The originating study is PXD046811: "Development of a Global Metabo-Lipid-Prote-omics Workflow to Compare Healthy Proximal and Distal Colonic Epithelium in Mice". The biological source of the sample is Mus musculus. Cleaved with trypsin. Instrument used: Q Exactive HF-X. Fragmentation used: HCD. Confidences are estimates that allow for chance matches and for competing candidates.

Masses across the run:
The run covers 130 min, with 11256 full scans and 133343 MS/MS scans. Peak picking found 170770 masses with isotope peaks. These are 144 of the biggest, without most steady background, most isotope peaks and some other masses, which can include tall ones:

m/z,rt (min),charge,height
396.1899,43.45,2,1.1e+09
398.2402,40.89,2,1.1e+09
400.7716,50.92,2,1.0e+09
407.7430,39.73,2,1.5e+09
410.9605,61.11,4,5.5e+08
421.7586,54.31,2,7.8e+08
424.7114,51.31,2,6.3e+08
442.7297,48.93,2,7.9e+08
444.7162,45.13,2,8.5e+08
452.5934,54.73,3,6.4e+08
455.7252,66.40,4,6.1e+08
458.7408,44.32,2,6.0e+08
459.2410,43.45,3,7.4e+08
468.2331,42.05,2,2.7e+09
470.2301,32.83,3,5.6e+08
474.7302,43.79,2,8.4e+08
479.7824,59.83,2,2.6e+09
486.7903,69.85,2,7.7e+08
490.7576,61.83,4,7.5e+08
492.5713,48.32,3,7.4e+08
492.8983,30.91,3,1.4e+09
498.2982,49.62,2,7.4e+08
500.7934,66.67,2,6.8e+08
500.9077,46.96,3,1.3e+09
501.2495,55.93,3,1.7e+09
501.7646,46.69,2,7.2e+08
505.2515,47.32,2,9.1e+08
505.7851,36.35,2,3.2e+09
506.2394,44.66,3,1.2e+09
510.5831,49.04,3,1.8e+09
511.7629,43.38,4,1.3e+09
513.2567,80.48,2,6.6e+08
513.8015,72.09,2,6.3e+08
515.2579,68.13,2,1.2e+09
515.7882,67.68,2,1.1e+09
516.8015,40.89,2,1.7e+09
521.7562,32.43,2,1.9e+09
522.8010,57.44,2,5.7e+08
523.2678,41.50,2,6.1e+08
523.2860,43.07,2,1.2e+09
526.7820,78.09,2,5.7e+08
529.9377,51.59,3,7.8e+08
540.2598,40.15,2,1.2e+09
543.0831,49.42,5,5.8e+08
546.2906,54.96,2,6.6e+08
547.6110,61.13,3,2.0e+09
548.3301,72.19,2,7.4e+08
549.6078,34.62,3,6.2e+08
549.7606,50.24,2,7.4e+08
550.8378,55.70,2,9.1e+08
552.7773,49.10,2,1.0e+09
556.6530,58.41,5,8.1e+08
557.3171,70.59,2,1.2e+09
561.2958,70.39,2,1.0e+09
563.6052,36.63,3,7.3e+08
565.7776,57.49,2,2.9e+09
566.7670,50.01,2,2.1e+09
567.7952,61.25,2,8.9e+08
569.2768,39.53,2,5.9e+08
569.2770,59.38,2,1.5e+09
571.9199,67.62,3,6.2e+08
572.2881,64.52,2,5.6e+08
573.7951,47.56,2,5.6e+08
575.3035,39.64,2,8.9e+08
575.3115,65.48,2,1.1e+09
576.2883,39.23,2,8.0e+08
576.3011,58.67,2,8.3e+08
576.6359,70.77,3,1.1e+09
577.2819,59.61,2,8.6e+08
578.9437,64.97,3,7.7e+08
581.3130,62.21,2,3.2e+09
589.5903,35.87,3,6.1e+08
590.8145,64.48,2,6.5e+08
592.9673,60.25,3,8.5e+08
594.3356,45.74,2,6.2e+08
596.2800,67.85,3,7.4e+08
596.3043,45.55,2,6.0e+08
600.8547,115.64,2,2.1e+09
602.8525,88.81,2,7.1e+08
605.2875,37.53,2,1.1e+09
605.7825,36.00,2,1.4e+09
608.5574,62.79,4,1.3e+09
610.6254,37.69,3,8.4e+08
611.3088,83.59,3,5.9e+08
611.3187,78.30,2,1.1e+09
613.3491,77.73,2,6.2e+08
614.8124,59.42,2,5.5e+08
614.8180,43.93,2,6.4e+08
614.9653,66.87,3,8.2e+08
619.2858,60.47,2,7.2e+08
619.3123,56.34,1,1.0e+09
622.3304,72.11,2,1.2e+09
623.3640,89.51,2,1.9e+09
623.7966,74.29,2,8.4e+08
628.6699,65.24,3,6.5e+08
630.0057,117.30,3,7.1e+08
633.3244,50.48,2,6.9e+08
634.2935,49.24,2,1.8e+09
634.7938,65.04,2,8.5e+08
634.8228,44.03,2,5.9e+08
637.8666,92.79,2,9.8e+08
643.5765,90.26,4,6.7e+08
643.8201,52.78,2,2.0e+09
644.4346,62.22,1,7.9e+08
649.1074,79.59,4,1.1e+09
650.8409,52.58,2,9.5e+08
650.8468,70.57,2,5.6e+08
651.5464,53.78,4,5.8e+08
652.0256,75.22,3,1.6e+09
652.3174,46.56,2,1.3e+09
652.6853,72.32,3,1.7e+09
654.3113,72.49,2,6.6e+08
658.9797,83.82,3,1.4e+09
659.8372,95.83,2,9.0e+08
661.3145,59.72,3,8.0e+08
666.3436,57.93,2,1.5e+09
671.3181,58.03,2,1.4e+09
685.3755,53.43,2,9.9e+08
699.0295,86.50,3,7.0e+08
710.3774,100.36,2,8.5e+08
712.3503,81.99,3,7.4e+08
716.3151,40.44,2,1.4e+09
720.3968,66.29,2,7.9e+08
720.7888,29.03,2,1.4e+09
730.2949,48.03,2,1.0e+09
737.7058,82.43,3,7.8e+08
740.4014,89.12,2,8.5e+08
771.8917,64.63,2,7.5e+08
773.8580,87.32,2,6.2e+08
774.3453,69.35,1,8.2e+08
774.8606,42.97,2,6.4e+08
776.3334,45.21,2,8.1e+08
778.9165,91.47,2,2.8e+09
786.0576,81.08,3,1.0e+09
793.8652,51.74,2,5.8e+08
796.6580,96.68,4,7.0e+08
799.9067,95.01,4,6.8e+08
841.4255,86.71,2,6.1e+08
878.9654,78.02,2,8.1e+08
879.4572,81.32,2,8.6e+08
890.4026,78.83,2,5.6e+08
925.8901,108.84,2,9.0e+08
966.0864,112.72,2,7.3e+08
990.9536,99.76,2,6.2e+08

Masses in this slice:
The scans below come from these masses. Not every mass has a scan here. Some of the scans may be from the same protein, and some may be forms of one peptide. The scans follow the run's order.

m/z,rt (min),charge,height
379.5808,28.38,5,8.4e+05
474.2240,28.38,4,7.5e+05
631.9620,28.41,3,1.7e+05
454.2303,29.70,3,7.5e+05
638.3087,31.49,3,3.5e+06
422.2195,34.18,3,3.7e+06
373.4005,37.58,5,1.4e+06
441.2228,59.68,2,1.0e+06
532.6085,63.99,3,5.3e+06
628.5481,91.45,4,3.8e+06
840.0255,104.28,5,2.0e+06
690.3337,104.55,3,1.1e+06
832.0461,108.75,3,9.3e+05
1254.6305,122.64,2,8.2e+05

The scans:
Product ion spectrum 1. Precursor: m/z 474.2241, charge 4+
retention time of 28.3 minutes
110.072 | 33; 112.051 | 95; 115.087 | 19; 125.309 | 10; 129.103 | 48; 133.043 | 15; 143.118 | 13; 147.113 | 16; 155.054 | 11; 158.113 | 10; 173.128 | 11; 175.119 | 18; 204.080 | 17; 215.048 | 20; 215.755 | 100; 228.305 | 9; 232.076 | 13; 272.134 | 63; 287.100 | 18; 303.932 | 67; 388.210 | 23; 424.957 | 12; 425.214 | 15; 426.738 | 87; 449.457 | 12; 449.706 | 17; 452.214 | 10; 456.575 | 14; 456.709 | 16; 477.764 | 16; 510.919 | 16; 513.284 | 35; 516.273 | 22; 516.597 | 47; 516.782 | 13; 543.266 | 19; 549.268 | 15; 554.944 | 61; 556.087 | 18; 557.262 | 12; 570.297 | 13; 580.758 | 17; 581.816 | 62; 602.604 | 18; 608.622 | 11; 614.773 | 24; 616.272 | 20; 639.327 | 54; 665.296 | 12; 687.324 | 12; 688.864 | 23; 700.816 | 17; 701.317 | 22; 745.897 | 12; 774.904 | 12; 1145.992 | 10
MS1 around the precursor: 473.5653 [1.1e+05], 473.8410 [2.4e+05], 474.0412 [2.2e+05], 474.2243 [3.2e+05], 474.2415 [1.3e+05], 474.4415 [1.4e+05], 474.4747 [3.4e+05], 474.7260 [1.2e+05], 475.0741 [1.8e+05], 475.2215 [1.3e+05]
Peak annotations: y10 2+ (581.816) | y15 3+ (554.944) | y11 2+ (639.327) | y14 3+ (516.597) | y9 2+ (513.284) | H immonium (110.072) | y10 3+ (388.210) | y12 2+ (688.864) | y1 (175.119) | int(DGN) (287.100) | a2 (204.080) | y8 2+ (477.764) | C(cam) immonium (133.043) | b2 (232.076) | y13 2+ (745.897)
Peptide: AC(cam)DGNVDHAATHISNRR
Match probability: 0.99

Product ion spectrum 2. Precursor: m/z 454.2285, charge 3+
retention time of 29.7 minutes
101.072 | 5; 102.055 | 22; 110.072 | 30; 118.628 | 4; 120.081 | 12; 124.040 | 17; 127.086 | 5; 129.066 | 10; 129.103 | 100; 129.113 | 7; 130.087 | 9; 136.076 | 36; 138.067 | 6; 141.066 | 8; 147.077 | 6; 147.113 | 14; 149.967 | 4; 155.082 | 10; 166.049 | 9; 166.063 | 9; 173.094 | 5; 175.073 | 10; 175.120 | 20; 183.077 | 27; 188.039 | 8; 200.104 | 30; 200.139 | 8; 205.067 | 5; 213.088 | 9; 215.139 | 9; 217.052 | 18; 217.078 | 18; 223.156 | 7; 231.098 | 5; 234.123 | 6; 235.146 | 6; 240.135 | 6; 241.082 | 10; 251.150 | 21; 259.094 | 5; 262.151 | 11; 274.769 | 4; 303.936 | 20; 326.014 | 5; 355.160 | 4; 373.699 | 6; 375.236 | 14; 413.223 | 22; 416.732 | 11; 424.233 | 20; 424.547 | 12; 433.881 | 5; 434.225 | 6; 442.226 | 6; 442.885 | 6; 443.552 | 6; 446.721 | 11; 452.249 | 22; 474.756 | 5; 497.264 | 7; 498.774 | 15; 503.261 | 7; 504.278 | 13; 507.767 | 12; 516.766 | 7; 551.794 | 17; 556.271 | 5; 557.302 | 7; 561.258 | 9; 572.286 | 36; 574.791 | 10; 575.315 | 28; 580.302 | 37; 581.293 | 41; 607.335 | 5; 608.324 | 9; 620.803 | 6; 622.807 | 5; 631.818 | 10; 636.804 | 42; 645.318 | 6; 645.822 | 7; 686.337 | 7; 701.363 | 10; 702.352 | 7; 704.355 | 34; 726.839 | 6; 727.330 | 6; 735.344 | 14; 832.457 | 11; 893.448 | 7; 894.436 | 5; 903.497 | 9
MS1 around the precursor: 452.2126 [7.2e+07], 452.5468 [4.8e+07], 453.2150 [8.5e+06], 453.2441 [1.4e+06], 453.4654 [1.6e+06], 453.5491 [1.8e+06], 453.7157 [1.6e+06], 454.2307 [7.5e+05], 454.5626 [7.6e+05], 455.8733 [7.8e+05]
Peak annotations: y11-NH3 2+ (636.804) | y10 2+ (581.293) | y10-H2O 2+ (572.286) | y6 (704.355) | b2 (200.104) | y5 (575.315) | b2-NH3 (183.077) | y8 2+ (452.249) | E immonium (102.055) | y1 (175.120) | y3 (375.236) | y4 (504.278) | y9-H2O 2+ (507.767) | y7 2+ (416.732) | y7 (832.457) | y2 (262.151) | y8 (903.497) | y6-H2O (686.337) | y9 2+ (516.766) | y11 2+ isotope (645.822) | y5-H2O (557.302) | R immonium (129.113) | y11 2+ (645.318) | Q immonium (101.072)
Peptide: AQEEAKEAELSR
Match probability: 0.99

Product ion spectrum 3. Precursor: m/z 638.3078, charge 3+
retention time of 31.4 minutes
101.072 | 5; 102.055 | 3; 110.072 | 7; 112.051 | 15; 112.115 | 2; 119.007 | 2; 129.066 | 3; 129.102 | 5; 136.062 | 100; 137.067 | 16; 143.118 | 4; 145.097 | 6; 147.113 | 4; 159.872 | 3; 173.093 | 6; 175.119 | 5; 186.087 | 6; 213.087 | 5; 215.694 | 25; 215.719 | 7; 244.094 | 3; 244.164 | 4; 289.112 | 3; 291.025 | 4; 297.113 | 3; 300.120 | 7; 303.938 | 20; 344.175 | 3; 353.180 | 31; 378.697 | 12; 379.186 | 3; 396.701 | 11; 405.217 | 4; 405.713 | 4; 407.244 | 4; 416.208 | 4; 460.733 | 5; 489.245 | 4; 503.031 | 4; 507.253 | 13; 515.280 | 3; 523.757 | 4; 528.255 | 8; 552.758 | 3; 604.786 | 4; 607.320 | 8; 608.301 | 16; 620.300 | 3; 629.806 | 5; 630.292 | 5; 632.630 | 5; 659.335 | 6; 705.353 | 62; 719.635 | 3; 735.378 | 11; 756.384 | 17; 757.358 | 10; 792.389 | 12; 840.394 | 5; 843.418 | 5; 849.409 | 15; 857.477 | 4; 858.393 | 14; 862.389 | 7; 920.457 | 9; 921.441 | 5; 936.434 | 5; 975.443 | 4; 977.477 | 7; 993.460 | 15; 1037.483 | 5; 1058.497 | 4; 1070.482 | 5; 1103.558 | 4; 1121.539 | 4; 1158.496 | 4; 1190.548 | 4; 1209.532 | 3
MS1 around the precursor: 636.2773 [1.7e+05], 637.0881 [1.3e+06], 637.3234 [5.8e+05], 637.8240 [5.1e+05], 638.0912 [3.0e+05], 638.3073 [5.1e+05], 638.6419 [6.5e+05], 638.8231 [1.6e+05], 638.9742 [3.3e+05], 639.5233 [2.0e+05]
Peak annotations: y7 (705.353) | y7 2+ (353.180) | y6 (608.301) | y11 (993.460) | y9 (849.409) | y5 (507.253) | b7 (735.378) | b8 2+ (396.701) | b9 (920.457) | b6 (607.320) | H immonium (110.072) | b10 (977.477) | int(QG) (186.087) | Q immonium (101.072) | y1 (175.119) | b9 2+ (460.733) | precursor-NH3 3+ (632.630) | y10 (936.434) | y11-H2O (975.443) | a2 (143.118) | b10 2+ (489.245) | b12 (1121.539) | b11-H2O 2+ (523.757) | b13 2+ (604.786) | b13-H2O (1190.548) | b4 (407.244) | b12-NH3 2+ (552.758) | int(GSGS) (289.112) | E immonium (102.055) | y7-H2O 2+ (344.175)
Peptide: GLVHAEQGQGSGSPTGSSTR
Match probability: 0.99

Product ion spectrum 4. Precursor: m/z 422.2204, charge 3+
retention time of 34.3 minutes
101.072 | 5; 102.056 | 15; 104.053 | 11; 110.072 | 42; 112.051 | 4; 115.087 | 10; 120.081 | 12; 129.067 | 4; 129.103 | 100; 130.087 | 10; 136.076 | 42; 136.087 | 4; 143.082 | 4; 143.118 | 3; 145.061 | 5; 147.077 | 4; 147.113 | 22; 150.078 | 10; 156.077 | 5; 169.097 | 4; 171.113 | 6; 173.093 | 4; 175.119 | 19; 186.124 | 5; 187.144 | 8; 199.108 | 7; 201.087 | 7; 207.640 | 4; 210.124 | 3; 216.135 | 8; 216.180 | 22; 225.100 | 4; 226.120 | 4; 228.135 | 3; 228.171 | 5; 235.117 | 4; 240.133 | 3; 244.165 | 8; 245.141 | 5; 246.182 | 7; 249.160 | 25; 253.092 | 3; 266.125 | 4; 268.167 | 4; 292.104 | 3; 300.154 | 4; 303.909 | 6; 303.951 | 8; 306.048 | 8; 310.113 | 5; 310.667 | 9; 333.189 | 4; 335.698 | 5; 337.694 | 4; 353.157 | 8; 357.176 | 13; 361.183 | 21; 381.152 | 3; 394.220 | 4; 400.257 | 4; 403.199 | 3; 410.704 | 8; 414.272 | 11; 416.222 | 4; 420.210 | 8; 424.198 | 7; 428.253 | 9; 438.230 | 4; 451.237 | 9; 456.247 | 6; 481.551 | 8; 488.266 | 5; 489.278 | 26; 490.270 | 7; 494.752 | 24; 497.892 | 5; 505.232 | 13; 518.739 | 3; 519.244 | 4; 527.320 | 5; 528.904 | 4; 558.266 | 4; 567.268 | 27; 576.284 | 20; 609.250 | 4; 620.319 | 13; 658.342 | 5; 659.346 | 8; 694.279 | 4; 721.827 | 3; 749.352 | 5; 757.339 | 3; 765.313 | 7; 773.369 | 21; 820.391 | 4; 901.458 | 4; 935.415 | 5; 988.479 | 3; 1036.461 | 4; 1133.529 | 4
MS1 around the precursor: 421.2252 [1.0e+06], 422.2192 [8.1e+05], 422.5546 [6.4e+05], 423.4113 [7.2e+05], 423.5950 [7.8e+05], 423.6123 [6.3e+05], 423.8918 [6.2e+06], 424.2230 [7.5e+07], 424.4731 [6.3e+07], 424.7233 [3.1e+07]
Peak annotations: y1-H2O (129.103) | Y immonium (136.076) | a2 (249.160) | y9 2+ (494.752) | y1 (147.113) | y7 (773.369) | y10 2+ (576.284) | E immonium (102.056) | y4 (414.272) | y1-NH3 (130.087) | y8 2+ (451.237) | b6-NH3 2+ (353.157) | y2 (246.182) | y6 (658.342) | y8 (901.458) | int(PAV) (268.167) | y4 2+ (207.640)
Peptide: LYSKDDEPAVK
Match probability: 0.99
Likely also present: VKAEVAAGDHPTDAEMKGER/5 at m/z 423.01, with y1 (175.119) | b2 (228.171) | y3 (361.183) | b4 (428.253) | y4 (489.278) | b5 (527.320) | y5 (620.319) | y10 (1133.529)

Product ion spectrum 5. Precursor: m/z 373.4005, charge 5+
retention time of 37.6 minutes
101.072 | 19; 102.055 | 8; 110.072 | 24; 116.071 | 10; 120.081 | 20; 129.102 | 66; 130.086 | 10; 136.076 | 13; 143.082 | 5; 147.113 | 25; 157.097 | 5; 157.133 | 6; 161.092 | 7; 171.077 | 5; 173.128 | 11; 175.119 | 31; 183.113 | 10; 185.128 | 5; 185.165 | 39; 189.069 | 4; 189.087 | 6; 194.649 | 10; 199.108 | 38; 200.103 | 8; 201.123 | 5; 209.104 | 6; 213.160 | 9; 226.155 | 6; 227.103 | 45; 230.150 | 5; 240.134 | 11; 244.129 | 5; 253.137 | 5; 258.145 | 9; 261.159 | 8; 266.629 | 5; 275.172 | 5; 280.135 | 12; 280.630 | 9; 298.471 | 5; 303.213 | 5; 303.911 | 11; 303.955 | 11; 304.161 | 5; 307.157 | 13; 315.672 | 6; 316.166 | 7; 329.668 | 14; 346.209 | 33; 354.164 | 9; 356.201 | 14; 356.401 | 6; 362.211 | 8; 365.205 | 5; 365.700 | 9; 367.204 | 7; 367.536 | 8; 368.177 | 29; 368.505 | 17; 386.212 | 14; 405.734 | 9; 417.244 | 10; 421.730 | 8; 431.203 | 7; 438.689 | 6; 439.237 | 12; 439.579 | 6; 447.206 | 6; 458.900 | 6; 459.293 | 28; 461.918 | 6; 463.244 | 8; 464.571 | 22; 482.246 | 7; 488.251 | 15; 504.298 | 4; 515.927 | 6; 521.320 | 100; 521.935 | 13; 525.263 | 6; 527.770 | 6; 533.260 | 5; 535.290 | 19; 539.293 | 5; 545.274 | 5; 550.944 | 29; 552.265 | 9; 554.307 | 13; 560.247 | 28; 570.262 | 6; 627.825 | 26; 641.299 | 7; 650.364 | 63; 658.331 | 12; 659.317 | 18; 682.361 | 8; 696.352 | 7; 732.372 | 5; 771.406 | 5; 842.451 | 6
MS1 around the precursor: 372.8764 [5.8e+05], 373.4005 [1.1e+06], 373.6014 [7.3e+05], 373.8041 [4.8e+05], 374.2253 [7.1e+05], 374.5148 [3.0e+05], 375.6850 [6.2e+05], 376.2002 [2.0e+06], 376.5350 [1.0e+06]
Peak annotations: a2 (185.165) | y1 (175.119) | y14 3+ (550.944) | y10 2+ (627.825) | H immonium (110.072) | y11 3+ (464.571) | Q immonium (101.072) | y12 3+ (488.251) | y13 3+ (521.935) | y4 (554.307) | y3 (417.244) | b2 (213.160) | y6 2+ (405.734) | E immonium (102.055) | y5 (682.361) | y7 2+ (463.244) | y11 2+ (696.352) | y8 2+ (527.770) | y2 (304.161) | b14-H2O 2+ (771.406)
Peptide: VISTAHSLEDKQHLER
Match probability: 0.99

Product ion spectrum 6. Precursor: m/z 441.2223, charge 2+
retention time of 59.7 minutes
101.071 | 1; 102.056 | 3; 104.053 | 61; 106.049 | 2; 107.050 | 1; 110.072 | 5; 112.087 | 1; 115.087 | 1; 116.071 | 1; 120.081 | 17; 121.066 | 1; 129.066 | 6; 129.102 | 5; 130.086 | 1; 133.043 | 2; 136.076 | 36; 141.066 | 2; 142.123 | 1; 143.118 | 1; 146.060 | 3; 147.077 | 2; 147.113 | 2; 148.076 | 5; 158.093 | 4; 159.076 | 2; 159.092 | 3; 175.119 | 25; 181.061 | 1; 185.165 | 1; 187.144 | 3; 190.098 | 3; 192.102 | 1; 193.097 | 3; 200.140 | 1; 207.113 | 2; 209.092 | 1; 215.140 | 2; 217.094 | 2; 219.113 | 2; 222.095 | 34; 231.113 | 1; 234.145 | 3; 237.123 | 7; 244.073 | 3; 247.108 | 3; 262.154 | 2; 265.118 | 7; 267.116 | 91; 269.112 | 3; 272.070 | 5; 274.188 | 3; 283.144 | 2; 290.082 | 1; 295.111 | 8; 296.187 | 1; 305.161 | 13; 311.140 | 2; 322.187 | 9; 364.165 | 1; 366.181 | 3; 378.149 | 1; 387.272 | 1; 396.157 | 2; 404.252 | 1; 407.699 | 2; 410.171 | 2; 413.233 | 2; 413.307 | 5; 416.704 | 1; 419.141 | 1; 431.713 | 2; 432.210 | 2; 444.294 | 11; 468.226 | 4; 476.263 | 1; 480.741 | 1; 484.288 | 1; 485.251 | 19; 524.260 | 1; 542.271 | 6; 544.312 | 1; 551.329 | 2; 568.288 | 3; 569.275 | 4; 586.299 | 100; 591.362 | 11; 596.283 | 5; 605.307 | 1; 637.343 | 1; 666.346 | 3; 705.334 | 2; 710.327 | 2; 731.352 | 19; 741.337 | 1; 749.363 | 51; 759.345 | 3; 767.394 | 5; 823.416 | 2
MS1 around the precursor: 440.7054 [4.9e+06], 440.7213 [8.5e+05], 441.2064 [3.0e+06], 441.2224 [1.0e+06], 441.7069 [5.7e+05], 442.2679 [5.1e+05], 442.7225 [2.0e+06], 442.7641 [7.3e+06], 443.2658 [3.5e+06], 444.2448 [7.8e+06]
Peak annotations: y1 (175.119) | F immonium (120.081) | y5 (591.362) | y4 (444.294) | b2-H2O (272.070) | y1-NH3 (158.093) | y2 (274.188) | a1 (102.056) | precursor-NH3 2+ (432.210) | precursor-H2O 2+ (431.713) | C(cam) immonium (133.043) | y3 (387.272) | b2 (290.082) | R-NH3 immonium (112.087) | b3-H2O (419.141) | y5 2+ (296.187)
Peptide: EC(cam)FGLVR isolated at M+1
Match probability: 0.75
Other possibilities: something else, 0.25

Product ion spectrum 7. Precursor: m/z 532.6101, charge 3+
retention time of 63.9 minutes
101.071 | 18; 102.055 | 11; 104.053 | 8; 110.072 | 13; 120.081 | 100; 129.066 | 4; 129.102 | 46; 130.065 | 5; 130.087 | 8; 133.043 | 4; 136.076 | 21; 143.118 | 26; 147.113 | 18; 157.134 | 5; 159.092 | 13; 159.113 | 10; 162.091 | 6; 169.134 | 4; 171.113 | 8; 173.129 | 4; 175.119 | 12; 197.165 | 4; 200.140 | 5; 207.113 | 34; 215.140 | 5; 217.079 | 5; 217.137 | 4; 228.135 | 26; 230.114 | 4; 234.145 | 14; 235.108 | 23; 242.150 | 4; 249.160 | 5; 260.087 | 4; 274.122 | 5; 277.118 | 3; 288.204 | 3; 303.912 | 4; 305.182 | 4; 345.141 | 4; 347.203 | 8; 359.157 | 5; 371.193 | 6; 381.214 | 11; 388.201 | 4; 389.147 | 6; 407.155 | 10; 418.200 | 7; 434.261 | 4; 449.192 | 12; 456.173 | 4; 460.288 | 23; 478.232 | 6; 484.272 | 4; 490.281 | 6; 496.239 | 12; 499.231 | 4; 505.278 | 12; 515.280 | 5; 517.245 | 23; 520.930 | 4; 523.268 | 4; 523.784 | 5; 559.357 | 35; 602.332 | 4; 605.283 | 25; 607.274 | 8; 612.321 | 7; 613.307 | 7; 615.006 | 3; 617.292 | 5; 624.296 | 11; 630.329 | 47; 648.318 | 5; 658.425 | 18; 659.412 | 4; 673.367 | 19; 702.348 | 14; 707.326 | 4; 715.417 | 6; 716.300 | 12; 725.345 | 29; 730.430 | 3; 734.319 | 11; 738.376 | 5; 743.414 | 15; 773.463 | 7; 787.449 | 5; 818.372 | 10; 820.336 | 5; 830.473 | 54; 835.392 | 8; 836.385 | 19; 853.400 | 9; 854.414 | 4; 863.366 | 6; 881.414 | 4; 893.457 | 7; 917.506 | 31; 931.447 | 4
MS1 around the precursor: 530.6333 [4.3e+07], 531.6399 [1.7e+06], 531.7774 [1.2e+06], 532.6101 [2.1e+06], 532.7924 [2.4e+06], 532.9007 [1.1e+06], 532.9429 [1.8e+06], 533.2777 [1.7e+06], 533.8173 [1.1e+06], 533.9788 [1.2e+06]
Peak annotations: F immonium (120.081) | b5 (630.329) | y1-H2O (129.102) | y6 (725.345) | b4 (517.245) | y7-NH3 (836.385) | Q immonium (101.071) | y1 (147.113) | b6 (743.414) | y2 (234.145) | y4 (496.239) | E immonium (102.055) | y5 (624.296) | y3 (381.214) | y7 (853.400) | y5-NH3 (607.274) | y7-H2O (835.392) | M immonium (104.053) | y1-NH3 (130.087) | b5-NH3 (613.307) | y7-H2O 2+ (418.200) | b5-H2O (612.321) | int(QEL) (371.193) | y4-H2O (478.232) | a6 (715.417) | int(MQE) (389.147) | b4-H2O (499.231) | int(TQD) (345.141) | b3 (388.201) | a5 (602.332)
Peptide: KMQELLQTQDFSK
Match probability: 0.99
Likely also present: FSGDVVLTAR/2 at m/z 532.79, with y1 (175.119) | b2 (235.108) | y3 (347.203) | b4 (407.155) | y4 (460.288) | y5 (559.357) | y6 (658.425) | y8 (830.473) | y9 (917.506)

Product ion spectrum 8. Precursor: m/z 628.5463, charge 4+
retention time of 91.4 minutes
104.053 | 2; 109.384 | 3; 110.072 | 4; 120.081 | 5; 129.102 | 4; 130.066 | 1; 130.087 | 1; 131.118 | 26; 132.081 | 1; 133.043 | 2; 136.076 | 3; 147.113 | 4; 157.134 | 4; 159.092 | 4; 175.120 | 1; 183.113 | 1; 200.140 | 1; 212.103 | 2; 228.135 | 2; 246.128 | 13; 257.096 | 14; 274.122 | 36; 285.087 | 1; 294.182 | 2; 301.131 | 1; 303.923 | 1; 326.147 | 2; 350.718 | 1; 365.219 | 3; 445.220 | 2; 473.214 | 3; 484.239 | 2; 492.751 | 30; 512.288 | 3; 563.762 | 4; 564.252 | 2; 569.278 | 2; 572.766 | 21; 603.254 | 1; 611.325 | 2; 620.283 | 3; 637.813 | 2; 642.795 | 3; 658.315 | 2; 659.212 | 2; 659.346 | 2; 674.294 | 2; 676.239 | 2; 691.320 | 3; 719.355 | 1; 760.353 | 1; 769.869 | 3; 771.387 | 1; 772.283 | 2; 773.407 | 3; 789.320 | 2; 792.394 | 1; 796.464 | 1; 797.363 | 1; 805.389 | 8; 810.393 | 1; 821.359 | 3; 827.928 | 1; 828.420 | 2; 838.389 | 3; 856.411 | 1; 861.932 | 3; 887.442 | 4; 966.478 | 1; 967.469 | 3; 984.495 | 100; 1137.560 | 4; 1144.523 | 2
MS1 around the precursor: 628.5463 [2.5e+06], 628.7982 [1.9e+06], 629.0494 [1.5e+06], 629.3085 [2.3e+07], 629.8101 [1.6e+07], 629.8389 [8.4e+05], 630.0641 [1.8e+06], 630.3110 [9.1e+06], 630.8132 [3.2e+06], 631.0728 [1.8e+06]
Peak annotations: a2 (274.122) | y14 2+ (805.389) | W immonium (159.092) | y10 (1137.560) | y1 (147.113) | H immonium (110.072) | y1-H2O (129.102) | y15 2+ (861.932) | int(ATYH) (473.214) | Y immonium (136.076) | y13 2+ (769.869) | b5 (676.239) | M immonium (104.053) | b6 (789.320) | b5-NH3 (659.212) | y10 2+ (569.278) | y11 2+ (637.813) | y5 (611.325) | y1-NH3 (130.087)
Peptide: WDEMNILATYHPADKDYGLMK
Match probability: 0.90
Likely also present: IC(cam)PNNFFAFK/2 at m/z 629.31, with y2 (294.182) | y3 (365.219) | y4 (512.288) | y7 (887.442) | y8 (984.495) | y9 (1144.523)

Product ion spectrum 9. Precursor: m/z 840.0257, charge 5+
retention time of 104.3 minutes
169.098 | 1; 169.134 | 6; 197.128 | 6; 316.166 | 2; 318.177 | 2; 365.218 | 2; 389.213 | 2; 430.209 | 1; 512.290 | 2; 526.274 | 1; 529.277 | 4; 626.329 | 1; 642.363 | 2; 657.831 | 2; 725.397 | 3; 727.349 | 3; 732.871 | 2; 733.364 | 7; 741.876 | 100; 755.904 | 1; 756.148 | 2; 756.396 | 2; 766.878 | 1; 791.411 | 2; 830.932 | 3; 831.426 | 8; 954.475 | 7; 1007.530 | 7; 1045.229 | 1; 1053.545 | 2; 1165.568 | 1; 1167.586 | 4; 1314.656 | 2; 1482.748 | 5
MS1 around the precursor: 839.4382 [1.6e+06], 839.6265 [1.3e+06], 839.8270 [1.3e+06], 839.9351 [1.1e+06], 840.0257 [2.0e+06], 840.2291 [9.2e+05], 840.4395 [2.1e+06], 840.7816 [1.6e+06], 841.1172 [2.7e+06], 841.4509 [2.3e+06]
Peak annotations: none made
Peptide: none found

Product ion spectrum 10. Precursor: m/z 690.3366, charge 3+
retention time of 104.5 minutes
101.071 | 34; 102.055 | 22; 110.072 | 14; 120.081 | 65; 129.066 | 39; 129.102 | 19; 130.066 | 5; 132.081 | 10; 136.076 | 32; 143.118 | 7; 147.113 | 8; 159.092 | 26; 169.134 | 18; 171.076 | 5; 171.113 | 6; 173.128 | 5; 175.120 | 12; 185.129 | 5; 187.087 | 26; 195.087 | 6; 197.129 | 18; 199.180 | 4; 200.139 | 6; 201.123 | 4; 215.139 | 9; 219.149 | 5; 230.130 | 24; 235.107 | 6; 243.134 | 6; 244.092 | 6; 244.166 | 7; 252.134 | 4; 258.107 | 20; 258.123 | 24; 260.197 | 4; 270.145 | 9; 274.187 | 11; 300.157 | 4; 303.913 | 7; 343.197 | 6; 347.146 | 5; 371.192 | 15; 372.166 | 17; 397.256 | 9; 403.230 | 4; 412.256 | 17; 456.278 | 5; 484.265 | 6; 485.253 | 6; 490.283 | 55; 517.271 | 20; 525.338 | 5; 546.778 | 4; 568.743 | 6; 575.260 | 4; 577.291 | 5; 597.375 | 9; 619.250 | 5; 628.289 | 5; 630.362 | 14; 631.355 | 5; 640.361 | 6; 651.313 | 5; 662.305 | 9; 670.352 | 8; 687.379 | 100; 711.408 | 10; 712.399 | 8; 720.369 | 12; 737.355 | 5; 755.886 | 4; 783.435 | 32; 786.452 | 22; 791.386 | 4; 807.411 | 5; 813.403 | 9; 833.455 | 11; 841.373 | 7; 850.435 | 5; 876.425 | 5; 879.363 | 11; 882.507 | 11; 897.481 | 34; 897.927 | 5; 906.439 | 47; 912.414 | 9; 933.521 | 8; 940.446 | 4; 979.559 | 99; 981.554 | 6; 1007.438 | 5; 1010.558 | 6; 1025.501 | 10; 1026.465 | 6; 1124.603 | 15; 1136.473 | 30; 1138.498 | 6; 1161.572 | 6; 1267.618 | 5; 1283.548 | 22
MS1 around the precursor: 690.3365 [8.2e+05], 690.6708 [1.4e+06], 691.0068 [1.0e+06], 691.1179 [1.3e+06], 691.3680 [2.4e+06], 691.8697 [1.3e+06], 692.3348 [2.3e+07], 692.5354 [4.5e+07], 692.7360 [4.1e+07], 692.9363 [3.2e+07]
Peak annotations: y6 (687.379) | F immonium (120.081) | y14 2+ (906.439) | Y immonium (136.076) | b8 (1136.473) | W immonium (159.092) | a2 (230.130) | b2 (258.123) | y7 (786.452) | E immonium (102.055) | b9 (1283.548) | y4 (517.271) | y5 (630.362) | y1 (175.120) | y2 (274.187) | y13 2+ (813.403) | y6-NH3 (670.352) | y8 (933.521) | b8 2+ (568.743) | y14-NH3 2+ (897.927) | b7 (1007.438) | y12 2+ (755.886) | y3 (403.230)
Peptide: AWWDRYEEFVGLNEVR
Match probability: 0.99
Likely also present: GAEILADTFKDYAVSTVPVADSLHLK/4 at m/z 690.87, with b2 (129.066) | y1 (147.113) | b3 (258.107) | y2 (260.197) | b4 (371.192) | y3 (397.256) | y5 (597.375) | y6 (712.399) | y7 (783.435) | y8 (882.507) | y9 (979.559) | b11 (1161.572)

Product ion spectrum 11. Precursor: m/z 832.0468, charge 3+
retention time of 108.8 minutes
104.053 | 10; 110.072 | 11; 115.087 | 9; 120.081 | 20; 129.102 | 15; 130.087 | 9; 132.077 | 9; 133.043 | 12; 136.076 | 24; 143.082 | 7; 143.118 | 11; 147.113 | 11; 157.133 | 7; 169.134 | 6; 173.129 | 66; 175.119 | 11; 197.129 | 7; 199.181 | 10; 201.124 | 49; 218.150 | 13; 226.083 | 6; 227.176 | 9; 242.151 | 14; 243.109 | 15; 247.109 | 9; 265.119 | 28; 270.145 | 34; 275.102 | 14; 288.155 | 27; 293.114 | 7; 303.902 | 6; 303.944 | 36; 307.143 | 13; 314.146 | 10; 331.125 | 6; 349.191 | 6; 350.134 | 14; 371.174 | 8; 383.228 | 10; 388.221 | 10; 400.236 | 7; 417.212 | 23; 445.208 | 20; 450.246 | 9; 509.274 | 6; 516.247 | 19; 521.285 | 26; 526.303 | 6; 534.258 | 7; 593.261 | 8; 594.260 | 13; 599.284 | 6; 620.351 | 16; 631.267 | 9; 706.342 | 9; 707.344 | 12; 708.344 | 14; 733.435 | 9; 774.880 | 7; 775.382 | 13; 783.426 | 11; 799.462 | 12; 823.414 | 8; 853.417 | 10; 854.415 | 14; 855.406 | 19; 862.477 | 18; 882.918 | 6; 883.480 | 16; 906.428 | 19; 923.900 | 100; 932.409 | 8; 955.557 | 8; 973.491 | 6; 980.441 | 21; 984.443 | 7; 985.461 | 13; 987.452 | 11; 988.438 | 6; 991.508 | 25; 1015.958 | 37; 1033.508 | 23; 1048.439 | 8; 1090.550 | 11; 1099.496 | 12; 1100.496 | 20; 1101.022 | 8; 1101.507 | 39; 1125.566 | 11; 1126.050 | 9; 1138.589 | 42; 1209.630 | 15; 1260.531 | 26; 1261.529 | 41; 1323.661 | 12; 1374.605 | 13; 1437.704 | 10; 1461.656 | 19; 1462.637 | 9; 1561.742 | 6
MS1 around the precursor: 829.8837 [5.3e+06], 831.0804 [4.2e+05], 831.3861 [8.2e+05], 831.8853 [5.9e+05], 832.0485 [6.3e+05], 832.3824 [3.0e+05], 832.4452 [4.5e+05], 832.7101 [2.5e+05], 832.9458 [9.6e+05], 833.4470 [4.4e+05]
Peak annotations: y14 2+ (923.900) | y16 2+ (1015.958) | a2 (265.119) | Y immonium (136.076) | y15 2+ (980.441) | b4-H2O (445.208) | F immonium (120.081) | b5-H2O (516.247) | y1-H2O (129.102) | b2-H2O (275.102) | int(GIA) (242.151) | b3 (350.134) | y2 (307.143) | C(cam) immonium (133.043) | y1 (147.113) | y1-NH3 (130.087) | y18 2+ (1101.022) | int(LPC(cam)) (371.174) | b5 (534.258) | b2 (293.114) | int(PC(cam)LLD) (599.284)
Peptide: EYGIALPC(cam)LLDADRYFC(cam)EC(cam)K isolated at M+1
Match probability: 0.90

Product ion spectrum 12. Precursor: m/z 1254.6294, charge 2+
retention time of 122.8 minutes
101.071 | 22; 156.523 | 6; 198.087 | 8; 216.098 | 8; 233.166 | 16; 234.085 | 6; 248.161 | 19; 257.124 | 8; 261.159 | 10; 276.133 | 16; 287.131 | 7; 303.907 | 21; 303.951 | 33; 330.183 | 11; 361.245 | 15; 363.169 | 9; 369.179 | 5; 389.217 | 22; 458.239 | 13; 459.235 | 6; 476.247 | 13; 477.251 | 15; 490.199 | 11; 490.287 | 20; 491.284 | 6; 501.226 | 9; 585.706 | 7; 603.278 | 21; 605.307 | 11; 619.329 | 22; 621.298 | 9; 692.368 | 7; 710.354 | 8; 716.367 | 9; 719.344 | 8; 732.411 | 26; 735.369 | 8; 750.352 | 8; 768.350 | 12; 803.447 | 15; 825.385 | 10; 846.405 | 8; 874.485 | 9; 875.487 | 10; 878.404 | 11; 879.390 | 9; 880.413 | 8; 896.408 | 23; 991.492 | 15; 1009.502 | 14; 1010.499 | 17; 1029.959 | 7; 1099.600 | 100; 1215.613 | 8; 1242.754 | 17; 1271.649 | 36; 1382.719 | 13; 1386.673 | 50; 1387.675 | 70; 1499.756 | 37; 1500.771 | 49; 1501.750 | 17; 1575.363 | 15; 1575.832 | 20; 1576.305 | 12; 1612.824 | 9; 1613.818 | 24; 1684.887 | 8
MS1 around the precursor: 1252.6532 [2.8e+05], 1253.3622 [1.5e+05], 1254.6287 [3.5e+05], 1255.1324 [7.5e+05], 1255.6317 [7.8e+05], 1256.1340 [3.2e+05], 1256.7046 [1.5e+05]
Peak annotations: y10 (1099.600) | y13 isotope (1387.675) | y13 (1386.673) | y14 isotope (1500.771) | y14 (1499.756) | y12 (1271.649) | y6 (732.411) | b8 (896.408) | b3 (389.217) | Q immonium (101.071) | y5 (619.329) | y4 (490.287) | y2 (248.161) | b9 isotope (1010.499) | a2 (233.166) | int(FQ) (276.133) | y7 (803.447) | y3 (361.245) | b9-H2O (991.492) | b9 (1009.502) | b4 (476.247) | b4-H2O (458.239) | b5-H2O (605.307) | b8-H2O (878.404) | b7 (825.385) | b2 (261.159) | y8 isotope (875.487) | y15 (1612.824) | b8-NH3 (879.390) | y8 (874.485) | b6 (710.354) | int(QS-H2O) (198.087) | int(QS) (216.098)
Peptide: LFQSFSDALIDGDPQAALEELTK
Match probability: 0.99

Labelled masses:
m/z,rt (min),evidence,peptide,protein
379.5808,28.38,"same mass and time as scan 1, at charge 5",AC(cam)DGNVDHAATHISNRR,Nub1
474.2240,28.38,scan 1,AC(cam)DGNVDHAATHISNRR,Nub1
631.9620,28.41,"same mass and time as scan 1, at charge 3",AC(cam)DGNVDHAATHISNRR,Nub1
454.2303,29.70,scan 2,AQEEAKEAELSR,Dnajc9
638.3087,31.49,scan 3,GLVHAEQGQGSGSPTGSSTR,Ccdc51
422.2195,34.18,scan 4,LYSKDDEPAVK,Cryzl1
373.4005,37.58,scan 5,VISTAHSLEDKQHLER,Cryzl1
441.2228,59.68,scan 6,EC(cam)FGLVR isolated at M+1 (uncertain),-
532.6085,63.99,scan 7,KMQELLQTQDFSK,Ehd1
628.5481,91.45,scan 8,WDEMNILATYHPADKDYGLMK,Ppp1r2
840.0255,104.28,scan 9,no label,-
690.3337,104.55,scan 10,AWWDRYEEFVGLNEVR,Ccdc51
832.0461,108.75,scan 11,EYGIALPC(cam)LLDADRYFC(cam)EC(cam)K isolated at M+1,Nub1
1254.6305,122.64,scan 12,LFQSFSDALIDGDPQAALEELTK,Sugt1

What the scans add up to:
- Scans 1 and 11: 2 peptides of NEDD8 ultimate buster 1 (Nub1, P54729). These scans cover residues 251-270 and 398-414 of its 614 residues.
- Scans 3 and 10: 2 peptides of Mitochondrial potassium channel (Ccdc51, Q3URS9). These scans cover residues 78-93 and 268-287 of its 406 residues.
- Scans 4 and 5: 2 peptides of Quinone oxidoreductase-like protein 1 (Cryzl1, Q921W4). These scans cover residues 172-187 and 228-238 of its 348 residues.